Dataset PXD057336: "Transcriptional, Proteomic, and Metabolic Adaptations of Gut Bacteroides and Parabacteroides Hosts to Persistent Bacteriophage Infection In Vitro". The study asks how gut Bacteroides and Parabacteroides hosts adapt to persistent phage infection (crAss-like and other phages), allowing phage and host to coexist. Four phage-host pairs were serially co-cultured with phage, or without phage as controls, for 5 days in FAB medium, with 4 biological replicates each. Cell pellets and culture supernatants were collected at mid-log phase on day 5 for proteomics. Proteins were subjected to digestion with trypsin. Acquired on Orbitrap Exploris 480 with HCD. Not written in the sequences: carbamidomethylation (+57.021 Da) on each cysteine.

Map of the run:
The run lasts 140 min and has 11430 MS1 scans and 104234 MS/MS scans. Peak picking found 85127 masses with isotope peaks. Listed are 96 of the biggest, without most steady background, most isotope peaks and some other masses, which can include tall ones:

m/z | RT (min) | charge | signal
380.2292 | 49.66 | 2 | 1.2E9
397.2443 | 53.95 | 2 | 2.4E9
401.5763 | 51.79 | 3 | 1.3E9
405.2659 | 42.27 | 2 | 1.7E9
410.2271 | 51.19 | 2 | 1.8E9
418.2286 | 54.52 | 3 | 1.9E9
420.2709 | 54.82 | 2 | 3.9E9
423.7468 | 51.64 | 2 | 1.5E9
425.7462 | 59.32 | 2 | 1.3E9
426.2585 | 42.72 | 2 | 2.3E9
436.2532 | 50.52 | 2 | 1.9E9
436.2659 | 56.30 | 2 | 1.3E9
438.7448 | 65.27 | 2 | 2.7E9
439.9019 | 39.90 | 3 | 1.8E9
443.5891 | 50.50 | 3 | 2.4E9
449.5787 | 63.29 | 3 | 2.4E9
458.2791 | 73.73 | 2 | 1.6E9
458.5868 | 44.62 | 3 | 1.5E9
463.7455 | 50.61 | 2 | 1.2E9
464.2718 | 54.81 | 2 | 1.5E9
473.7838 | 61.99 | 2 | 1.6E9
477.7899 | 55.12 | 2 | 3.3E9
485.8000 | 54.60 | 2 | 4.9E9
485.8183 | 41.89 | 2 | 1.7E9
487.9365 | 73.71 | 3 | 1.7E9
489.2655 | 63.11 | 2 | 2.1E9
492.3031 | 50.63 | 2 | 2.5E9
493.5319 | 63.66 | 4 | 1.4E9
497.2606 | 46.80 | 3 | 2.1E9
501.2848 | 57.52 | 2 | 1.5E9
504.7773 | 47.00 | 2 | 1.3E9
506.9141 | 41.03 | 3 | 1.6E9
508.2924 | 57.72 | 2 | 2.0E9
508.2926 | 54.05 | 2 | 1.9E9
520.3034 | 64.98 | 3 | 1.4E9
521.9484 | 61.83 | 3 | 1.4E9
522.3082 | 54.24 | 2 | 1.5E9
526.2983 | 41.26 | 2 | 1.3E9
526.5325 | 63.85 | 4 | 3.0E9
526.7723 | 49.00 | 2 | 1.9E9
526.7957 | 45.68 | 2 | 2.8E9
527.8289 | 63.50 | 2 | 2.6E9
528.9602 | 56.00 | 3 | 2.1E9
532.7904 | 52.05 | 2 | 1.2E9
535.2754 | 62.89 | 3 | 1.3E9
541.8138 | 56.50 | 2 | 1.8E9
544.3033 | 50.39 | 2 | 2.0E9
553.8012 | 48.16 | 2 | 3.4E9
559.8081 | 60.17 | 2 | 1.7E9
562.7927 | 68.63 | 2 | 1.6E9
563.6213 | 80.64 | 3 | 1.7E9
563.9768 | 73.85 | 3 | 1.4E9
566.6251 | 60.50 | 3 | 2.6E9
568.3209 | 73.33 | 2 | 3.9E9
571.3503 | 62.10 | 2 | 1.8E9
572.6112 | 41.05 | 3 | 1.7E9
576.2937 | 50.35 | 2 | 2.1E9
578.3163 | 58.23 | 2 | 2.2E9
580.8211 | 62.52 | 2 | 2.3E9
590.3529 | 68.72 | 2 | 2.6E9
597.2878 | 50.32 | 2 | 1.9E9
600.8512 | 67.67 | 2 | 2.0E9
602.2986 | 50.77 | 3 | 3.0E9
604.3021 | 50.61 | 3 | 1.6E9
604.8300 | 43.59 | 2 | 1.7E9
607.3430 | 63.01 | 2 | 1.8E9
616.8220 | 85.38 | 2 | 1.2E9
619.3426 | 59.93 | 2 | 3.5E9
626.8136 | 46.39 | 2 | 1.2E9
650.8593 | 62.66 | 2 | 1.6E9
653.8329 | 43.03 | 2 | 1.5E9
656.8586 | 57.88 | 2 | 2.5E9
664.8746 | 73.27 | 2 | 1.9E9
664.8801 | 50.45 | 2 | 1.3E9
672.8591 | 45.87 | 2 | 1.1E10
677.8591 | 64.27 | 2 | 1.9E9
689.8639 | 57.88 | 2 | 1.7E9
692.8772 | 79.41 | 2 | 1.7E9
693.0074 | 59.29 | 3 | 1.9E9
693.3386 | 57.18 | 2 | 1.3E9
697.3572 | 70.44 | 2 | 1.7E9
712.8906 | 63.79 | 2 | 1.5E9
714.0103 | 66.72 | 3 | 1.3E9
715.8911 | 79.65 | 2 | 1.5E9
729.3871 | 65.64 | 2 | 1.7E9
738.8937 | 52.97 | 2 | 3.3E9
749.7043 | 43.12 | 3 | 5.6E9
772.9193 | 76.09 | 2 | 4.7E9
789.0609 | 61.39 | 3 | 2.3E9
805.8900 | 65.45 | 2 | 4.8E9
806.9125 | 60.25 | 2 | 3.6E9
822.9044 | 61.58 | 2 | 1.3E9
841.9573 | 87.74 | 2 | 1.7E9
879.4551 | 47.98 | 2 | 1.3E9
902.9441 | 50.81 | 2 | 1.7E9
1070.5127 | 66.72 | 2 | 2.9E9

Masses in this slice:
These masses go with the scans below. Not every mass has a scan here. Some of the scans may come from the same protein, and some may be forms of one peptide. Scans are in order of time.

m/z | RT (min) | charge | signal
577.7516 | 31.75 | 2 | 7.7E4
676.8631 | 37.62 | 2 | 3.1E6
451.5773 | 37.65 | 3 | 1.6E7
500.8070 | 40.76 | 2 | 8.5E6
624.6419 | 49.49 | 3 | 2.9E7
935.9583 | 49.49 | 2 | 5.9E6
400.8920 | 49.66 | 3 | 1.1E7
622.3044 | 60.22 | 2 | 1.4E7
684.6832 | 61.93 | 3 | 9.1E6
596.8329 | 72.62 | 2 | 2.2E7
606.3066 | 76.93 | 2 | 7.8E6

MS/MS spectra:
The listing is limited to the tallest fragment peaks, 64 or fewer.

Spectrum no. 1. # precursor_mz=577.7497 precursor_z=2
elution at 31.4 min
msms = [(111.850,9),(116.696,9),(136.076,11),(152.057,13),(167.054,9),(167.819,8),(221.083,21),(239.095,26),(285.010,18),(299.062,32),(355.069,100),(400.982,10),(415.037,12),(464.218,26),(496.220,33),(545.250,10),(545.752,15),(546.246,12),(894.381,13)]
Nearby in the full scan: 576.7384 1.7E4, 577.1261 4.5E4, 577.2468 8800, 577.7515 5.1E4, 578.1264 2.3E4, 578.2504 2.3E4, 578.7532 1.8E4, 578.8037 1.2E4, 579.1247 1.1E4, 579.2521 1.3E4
Interpretation: YPM[Oxidation]AGM[Oxidation]TSHK
How sure: 0.60
Protein: S9 family peptidase (DWX27_14790, A0AAQ0RRE9, Bacteroides intestinalis), if the peptide is right
Identified fragments: 894.381 y8, 496.220 y9^2, 464.218 y9-CH4SO^2, 545.752 precursor-CH4SO^2, 136.076 Y immonium

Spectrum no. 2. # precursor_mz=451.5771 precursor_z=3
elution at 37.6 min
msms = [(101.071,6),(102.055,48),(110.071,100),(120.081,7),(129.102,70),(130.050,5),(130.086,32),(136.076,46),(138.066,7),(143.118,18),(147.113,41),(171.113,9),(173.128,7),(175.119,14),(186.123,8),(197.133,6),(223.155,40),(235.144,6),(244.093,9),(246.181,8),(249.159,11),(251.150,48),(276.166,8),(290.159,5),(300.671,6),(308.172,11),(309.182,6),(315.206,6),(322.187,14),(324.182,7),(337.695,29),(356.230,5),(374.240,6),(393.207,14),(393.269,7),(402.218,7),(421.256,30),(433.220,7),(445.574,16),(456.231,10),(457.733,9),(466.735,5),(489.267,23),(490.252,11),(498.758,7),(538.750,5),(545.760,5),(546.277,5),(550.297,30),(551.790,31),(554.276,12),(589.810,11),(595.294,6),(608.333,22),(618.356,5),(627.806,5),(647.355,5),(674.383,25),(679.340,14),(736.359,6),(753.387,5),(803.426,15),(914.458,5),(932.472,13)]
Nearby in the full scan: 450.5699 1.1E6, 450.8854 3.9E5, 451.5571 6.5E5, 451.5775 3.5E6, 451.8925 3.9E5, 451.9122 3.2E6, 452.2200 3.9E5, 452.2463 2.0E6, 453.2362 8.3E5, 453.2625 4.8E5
Interpretation: HLGIEEGKDQVK
How sure: 0.99
Protein: S9 family peptidase (DWX27_14790, A0AAQ0RRE9, Bacteroides intestinalis)
Identified fragments: 147.113 y1, 246.181 y2, 374.240 y3, 489.267 y4, 309.182 y5^2, 674.383 y6, 337.695 y6^2, 803.426 y7, 402.218 y7^2, 932.472 y8, 466.735 y8^2, 551.790 y10^2, 608.333 y11^2, 251.150 b2, 308.172 b3, 421.256 b4, 550.297 b5, 679.340 b6, 736.359 b7, 554.276 b10^2, 129.102 y1-H2O, 130.086 y1-NH3, 356.230 y3-H2O, 300.671 y5-NH3^2, 393.207 y7-H2O^2, 914.458 y8-H2O, 457.733 y8-H2O^2, 290.159 b3-H2O, 545.760 b10-NH3^2, 595.294 b11-NH3^2, 223.155 a2, 445.574 precursor-H2O^3, 143.118 int. LG-CO, 171.113 int. LG, 186.123 int. GK, 244.093 int. DQ, 101.071 Q immonium, 102.055 E immonium, 110.071 H immonium

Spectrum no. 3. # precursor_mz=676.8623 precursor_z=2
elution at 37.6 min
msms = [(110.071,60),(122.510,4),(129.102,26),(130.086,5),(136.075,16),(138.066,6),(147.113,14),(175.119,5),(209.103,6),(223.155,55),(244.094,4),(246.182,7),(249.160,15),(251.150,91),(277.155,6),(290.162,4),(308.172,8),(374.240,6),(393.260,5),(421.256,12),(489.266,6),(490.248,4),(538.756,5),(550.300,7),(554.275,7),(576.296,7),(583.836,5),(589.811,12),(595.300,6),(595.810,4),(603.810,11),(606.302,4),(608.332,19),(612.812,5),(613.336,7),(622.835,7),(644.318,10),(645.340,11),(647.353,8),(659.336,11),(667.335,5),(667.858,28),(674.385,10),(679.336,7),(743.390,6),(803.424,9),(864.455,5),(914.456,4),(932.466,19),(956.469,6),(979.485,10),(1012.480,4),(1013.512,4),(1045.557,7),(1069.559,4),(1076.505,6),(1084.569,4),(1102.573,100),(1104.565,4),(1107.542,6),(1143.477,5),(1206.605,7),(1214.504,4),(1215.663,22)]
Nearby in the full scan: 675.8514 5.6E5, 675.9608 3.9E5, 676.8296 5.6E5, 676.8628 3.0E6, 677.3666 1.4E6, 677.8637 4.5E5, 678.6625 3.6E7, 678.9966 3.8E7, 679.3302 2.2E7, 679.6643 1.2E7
The same neutral mass as scan 2, in a different charge state and at about the same time. Shared peaks include scan 2's y1, y2, y3, y4, y6, y7, y8 and y11^2.
Interpretation: HLGIEEGKDQVK
How sure: 0.99
Protein: S9 family peptidase (DWX27_14790, A0AAQ0RRE9, Bacteroides intestinalis)
Identified fragments: 147.113 y1, 246.182 y2, 374.240 y3, 489.266 y4, 674.385 y6, 803.424 y7, 932.466 y8, 1045.557 y9, 1102.573 y10, 1215.663 y11, 608.332 y11^2, 251.150 b2, 308.172 b3, 421.256 b4, 550.300 b5, 679.336 b6, 864.455 b8, 979.485 b9, 490.248 b9^2, 1107.542 b10, 554.275 b10^2, 1206.605 b11, 603.810 b11^2, 129.102 y1-H2O, 130.086 y1-NH3, 914.456 y8-H2O, 1084.569 y10-H2O, 290.162 b3-H2O, 595.300 b11-NH3^2, 223.155 a2, 393.260 a4, 667.858 precursor-H2O^2, 244.094 int. DQ, 110.071 H immonium

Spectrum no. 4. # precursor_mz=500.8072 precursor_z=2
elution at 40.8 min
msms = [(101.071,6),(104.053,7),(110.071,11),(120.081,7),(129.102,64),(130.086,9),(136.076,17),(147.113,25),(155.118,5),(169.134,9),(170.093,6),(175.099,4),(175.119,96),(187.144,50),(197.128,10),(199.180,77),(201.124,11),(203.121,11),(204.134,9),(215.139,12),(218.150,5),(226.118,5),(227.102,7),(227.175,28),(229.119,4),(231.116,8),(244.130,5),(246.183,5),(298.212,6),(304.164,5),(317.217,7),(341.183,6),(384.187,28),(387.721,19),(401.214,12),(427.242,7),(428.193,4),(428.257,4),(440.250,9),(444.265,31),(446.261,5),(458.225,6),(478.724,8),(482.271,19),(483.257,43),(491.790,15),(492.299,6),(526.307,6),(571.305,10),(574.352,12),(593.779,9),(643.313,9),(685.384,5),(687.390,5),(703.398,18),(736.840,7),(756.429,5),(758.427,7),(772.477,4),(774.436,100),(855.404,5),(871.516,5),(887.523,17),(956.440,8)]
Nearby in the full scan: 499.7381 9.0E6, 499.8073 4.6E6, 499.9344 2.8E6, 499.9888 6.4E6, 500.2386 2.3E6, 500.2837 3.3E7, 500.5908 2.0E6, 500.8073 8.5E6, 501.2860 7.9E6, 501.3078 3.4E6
Interpretation: LLAEKELGK
How sure: 0.99
Protein: S9 family peptidase (DWX27_14790, A0AAQ0RRE9, Bacteroides intestinalis)
Identified fragments: 147.113 y1, 204.134 y2, 317.217 y3, 446.261 y4, 574.352 y5, 703.398 y6, 774.436 y7, 387.721 y7^2, 887.523 y8, 444.265 y8^2, 227.175 b2, 298.212 b3, 129.102 y1-H2O, 130.086 y1-NH3, 685.384 y6-H2O, 756.429 y7-H2O, 199.180 a2, 458.225 int. AEKE

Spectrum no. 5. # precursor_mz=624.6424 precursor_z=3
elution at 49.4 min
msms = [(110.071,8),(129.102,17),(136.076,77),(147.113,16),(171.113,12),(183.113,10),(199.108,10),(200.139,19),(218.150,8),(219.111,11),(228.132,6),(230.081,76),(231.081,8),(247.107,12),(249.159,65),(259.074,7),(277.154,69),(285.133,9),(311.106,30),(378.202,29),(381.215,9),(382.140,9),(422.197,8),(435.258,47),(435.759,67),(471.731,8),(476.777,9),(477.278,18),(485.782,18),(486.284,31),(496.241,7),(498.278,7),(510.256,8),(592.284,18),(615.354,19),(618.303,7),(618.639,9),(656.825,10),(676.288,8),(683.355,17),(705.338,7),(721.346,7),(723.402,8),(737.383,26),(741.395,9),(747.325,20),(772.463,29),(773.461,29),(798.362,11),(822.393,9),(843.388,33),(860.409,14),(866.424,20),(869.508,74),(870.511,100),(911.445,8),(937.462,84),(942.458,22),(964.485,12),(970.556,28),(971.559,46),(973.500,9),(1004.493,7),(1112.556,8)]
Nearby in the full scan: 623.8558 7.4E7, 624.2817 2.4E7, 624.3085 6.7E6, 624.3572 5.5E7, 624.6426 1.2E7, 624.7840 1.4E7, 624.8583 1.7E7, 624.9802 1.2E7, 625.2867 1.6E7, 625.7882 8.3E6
Interpretation: QVTTEAEGIVCGQSVHR at M+1
How sure: 0.90
Protein: S9 family peptidase (DWX27_14790, A0AAQ0RRE9, Bacteroides intestinalis)
Identified fragments: 498.278 y4, 683.355 y6, 843.388 y7, 422.197 y7^2, 942.458 y8, 471.731 y8^2, 1112.556 y10, 656.825 y12^2, 721.346 y13^2, 822.393 y15^2, 228.132 b2, 798.362 b8-H2O, 911.445 b9-H2O, 200.139 a2, 618.303 precursor-H2O^3, 618.639 precursor-NH3^3, 110.071 H immonium

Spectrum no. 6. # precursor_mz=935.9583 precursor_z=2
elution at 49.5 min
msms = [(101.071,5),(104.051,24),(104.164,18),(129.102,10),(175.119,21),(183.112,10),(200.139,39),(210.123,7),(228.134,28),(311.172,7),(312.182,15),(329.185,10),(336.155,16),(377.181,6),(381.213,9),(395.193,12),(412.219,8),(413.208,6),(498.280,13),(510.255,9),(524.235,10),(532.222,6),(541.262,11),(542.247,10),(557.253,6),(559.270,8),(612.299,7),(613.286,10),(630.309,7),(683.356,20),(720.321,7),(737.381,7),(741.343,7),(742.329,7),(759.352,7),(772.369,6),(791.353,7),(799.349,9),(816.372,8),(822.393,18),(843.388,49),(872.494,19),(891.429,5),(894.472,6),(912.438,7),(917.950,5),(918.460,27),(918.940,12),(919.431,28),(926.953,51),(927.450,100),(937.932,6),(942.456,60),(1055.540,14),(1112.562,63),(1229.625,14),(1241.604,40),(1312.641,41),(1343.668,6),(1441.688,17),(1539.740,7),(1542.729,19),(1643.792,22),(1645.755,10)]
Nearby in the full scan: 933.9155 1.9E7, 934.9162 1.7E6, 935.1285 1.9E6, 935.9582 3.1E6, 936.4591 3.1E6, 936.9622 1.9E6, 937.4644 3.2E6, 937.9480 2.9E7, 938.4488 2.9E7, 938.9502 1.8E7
Interpretation: QVTTEAEGIVCGQSVHR
How sure: 0.99
Protein: S9 family peptidase (DWX27_14790, A0AAQ0RRE9, Bacteroides intestinalis)
Identified fragments: 175.119 y1, 498.280 y4, 683.356 y6, 843.388 y7, 942.456 y8, 1055.540 y9, 1112.562 y10, 1241.604 y11, 1312.641 y12, 1441.688 y13, 1542.729 y14, 1643.792 y15, 822.393 y15^2, 228.134 b2, 329.185 b3, 559.270 b5, 630.309 b6, 759.352 b7, 816.372 b8, 210.123 b2-H2O, 311.172 b3-H2O, 412.219 b4-H2O, 541.262 b5-H2O, 542.247 b5-NH3, 612.299 b6-H2O, 613.286 b6-NH3, 741.343 b7-H2O, 742.329 b7-NH3, 799.349 b8-NH3, 912.438 b9-NH3, 101.071 a1, 200.139 a2, 926.953 precursor-H2O^2, 927.450 precursor-NH3^2

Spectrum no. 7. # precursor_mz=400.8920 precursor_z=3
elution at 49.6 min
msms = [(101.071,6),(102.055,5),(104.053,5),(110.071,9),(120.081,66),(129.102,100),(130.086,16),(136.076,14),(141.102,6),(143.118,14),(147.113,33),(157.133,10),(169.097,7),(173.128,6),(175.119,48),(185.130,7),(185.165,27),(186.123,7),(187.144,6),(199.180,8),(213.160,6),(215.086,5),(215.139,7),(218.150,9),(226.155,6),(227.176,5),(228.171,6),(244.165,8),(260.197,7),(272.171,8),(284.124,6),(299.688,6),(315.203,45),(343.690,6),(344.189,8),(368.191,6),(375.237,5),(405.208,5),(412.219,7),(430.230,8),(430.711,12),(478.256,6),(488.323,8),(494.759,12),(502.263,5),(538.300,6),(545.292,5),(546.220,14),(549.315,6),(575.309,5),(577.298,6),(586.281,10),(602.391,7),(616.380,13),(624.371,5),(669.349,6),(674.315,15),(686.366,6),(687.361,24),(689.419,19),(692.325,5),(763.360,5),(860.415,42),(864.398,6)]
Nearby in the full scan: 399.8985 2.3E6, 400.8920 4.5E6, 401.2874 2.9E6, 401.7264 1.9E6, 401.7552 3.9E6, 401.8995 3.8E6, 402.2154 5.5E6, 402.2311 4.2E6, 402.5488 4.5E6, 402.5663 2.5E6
Interpretation: LVKPADFDPAK
How sure: 0.99
Protein: S9 family peptidase (DWX27_14790, A0AAQ0RRE9, Bacteroides intestinalis)
Identified fragments: 147.113 y1, 218.150 y2, 315.203 y3, 430.230 y4, 577.298 y5, 692.325 y6, 763.360 y7, 860.415 y8, 430.711 y8^2, 494.759 y9^2, 213.160 b2, 624.371 b6, 129.102 y1-H2O, 130.086 y1-NH3, 412.219 y4-H2O, 674.315 y6-H2O, 185.165 a2, 284.124 int. PAD, 546.220 int. PADFD, 120.081 F immonium

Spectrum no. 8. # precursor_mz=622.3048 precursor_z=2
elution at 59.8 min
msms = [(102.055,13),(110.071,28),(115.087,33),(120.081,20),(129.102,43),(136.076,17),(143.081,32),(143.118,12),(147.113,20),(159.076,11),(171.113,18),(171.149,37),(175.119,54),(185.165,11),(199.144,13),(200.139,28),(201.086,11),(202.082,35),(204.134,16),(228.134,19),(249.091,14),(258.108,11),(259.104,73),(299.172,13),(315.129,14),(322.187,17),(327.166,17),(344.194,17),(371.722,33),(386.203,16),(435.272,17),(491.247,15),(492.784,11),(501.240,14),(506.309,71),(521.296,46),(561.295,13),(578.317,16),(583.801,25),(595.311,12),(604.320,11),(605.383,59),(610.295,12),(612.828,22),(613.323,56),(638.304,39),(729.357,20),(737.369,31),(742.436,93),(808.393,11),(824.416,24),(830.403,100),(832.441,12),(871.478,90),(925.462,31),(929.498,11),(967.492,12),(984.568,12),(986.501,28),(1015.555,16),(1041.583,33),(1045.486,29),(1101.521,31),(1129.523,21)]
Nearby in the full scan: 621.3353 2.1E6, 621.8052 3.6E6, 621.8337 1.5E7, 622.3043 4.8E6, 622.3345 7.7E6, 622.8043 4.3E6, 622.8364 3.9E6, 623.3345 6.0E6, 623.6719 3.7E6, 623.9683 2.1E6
Interpretation: AADGVTDLYYR
How sure: 0.90
Protein: S9 family peptidase (DWX27_14790, A0AAQ0RRE9, Bacteroides intestinalis)
Identified fragments: 175.119 y1, 729.357 y5, 830.403 y6, 986.501 y8, 1101.521 y9, 143.081 b2, 258.108 b3, 315.129 b4, 115.087 a2, 136.076 Y immonium
Probably mixed in: SNGLEHVALFR/2 at m/z 621.83, with 202.082 b2, 259.104 b3, 322.187 y2, 435.272 y3, 506.309 y4, 742.436 y6, 808.393 b8, 871.478 y7, 984.568 y8, 1041.583 y9

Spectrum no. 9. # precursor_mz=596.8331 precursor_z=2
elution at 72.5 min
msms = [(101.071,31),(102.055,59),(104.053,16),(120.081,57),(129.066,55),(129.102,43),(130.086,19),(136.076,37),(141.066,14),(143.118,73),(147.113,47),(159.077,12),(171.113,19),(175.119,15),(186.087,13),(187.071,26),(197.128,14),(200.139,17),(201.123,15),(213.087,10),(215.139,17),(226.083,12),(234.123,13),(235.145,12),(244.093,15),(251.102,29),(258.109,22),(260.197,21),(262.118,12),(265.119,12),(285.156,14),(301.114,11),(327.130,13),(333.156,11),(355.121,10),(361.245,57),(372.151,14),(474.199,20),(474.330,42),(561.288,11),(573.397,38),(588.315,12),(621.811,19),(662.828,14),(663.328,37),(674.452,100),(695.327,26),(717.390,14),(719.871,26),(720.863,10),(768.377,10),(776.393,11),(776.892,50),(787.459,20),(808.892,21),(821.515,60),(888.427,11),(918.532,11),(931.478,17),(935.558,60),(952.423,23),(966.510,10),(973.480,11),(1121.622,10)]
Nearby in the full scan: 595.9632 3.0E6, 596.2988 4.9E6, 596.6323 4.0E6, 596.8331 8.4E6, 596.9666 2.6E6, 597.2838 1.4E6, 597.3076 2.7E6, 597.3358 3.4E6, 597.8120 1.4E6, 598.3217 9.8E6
Interpretation: AGENFTVITLK
How sure: 0.99
Protein: S9 family peptidase (DWX27_14790, A0AAQ0RRE9, Bacteroides intestinalis)
Identified fragments: 147.113 y1, 260.197 y2, 361.245 y3, 474.330 y4, 573.397 y5, 674.452 y6, 821.515 y7, 935.558 y8, 1121.622 y10, 129.066 b2, 258.109 b3, 372.151 b4, 129.102 y1-H2O, 130.086 y1-NH3, 918.532 y8-NH3, 355.121 b4-NH3, 101.071 a2, 588.315 precursor-NH3^2, 159.077 int. GE-CO, 187.071 int. GE, 197.128 int. IT-H2O, 201.123 int. TV, 215.139 int. IT, 226.083 int. EN-H2O, 234.123 int. NF-CO, 244.093 int. EN, 262.118 int. NF, 301.114 int. GEN, 102.055 E immonium, 120.081 F immonium

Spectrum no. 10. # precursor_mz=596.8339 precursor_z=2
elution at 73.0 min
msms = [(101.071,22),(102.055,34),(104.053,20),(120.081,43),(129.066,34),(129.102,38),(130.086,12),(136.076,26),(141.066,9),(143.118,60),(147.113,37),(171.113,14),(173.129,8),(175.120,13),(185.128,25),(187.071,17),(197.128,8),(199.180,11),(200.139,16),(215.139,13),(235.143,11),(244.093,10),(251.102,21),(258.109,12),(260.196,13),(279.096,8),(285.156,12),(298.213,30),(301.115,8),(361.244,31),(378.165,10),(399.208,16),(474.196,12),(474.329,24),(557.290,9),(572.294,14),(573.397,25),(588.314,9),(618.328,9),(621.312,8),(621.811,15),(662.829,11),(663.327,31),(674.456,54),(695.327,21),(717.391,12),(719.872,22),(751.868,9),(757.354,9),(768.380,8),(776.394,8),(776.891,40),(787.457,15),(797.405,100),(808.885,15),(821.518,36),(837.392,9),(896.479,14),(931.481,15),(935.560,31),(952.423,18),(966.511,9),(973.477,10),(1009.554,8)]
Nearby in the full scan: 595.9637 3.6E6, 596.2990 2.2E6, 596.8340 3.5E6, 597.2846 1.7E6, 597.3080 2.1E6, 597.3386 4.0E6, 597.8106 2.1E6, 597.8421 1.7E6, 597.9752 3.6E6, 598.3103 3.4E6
The same precursor as scan 9 and at about the same time. Shared peaks include scan 9's b3, y1, y2, y3, y4, y5, y7 and y8.
Interpretation: AGENFTVITLK
How sure: 0.99
Protein: S9 family peptidase (DWX27_14790, A0AAQ0RRE9, Bacteroides intestinalis)
Identified fragments: 147.113 y1, 260.196 y2, 361.244 y3, 474.329 y4, 573.397 y5, 821.518 y7, 935.560 y8, 129.066 b2, 258.109 b3, 129.102 y1-H2O, 130.086 y1-NH3, 101.071 a2, 588.314 precursor-NH3^2, 301.115 int. GEN, 102.055 E immonium, 120.081 F immonium

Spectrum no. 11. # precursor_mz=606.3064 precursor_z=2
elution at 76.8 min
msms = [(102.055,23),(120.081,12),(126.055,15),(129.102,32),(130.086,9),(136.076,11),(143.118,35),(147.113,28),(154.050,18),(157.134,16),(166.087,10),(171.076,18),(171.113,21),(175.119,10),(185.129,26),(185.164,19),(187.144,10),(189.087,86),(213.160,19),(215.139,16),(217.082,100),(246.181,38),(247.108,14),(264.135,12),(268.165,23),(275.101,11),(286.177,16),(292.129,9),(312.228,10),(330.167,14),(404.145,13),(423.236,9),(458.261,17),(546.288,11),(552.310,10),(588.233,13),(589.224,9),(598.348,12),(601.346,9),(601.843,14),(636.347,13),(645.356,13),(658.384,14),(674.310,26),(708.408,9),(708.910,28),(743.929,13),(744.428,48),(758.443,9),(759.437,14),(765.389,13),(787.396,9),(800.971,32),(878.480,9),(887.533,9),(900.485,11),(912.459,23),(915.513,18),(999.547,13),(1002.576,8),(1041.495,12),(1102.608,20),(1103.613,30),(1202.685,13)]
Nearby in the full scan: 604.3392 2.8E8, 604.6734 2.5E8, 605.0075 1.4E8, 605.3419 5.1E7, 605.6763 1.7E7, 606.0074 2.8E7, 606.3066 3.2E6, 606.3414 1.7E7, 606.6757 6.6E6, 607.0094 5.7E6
Interpretation: GLEFENVTFR
How sure: 0.90
Protein: S9 family peptidase (DWX27_14790, A0AAQ0RRE9, Bacteroides intestinalis)
Identified fragments: 175.119 y1, 423.236 y3, 636.347 y5, 765.389 y6, 912.459 y7, 1041.495 y8, 171.113 b2, 143.118 a2, 102.055 E immonium, 120.081 F immonium
Probably mixed in: SEIATLVTDKIVNADVK/3 at m/z 606.01, with 147.113 y1, 217.082 b2, 246.181 y2, 330.167 b3, 546.288 y5, 645.356 y6, 758.443 y7, 1102.608 y10

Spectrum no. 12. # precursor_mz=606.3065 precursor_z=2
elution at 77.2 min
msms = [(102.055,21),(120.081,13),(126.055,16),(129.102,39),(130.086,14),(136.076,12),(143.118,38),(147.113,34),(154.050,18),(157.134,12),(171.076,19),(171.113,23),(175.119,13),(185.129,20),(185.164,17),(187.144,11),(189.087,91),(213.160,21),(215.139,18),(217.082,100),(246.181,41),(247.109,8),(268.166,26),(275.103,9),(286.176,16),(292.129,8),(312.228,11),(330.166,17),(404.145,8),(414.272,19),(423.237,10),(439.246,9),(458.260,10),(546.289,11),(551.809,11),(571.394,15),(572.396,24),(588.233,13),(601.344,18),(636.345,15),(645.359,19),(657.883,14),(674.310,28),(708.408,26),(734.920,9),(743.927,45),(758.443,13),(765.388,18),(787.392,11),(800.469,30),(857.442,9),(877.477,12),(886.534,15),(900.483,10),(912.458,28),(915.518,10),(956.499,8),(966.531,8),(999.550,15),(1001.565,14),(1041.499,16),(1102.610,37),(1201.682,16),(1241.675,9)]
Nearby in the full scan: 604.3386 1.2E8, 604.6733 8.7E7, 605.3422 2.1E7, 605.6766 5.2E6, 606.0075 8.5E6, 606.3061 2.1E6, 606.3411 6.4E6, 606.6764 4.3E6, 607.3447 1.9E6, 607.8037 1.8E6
Same precursor as scan 11 and at about the same time. The peaks in common include that scan's b2, y1, y3, y5, y6, y7 and y8.
Interpretation: GLEFENVTFR
How sure: 0.90
Protein: S9 family peptidase (DWX27_14790, A0AAQ0RRE9, Bacteroides intestinalis)
Identified fragments: 175.119 y1, 423.237 y3, 636.345 y5, 765.388 y6, 912.458 y7, 1041.499 y8, 171.113 b2, 143.118 a2, 102.055 E immonium, 120.081 F immonium
Probably mixed in: SEIATLVTDKIVNADVK/3 at m/z 606.01, with 147.113 y1, 217.082 b2, 246.181 y2, 330.166 b3, 546.289 y5, 645.359 y6, 758.443 y7, 886.534 y8, 1001.565 y9, 1102.610 y10, 1201.682 y11

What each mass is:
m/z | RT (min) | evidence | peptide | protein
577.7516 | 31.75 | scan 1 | YPM[Oxidation]AGM[Oxidation]TSHK (uncertain) | S9 family peptidase (A0AAQ0RRE9), if the peptide is right
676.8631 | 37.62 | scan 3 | HLGIEEGKDQVK | S9 family peptidase (A0AAQ0RRE9)
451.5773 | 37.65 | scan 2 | HLGIEEGKDQVK | S9 family peptidase (A0AAQ0RRE9)
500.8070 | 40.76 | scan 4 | LLAEKELGK | S9 family peptidase (A0AAQ0RRE9)
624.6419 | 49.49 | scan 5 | QVTTEAEGIVCGQSVHR at M+1 | S9 family peptidase (A0AAQ0RRE9)
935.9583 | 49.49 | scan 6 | QVTTEAEGIVCGQSVHR | S9 family peptidase (A0AAQ0RRE9)
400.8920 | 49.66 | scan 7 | LVKPADFDPAK | S9 family peptidase (A0AAQ0RRE9)
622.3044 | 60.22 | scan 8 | AADGVTDLYYR | S9 family peptidase (A0AAQ0RRE9)
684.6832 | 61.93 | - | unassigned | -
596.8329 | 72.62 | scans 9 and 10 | AGENFTVITLK | S9 family peptidase (A0AAQ0RRE9)
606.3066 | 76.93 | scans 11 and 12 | GLEFENVTFR | S9 family peptidase (A0AAQ0RRE9)

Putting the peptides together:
- Scans 2, 3, 4, 5, 6, 7, 8, 9, 10, 11 and 12: 7 peptides of S9 family peptidase (DWX27_14790, A0AAQ0RRE9, Bacteroides intestinalis). These scans cover residues 82-92, 97-105, 192-208, 497-518 and 569-590 of its 741 residues. Scan 1 may belong here too.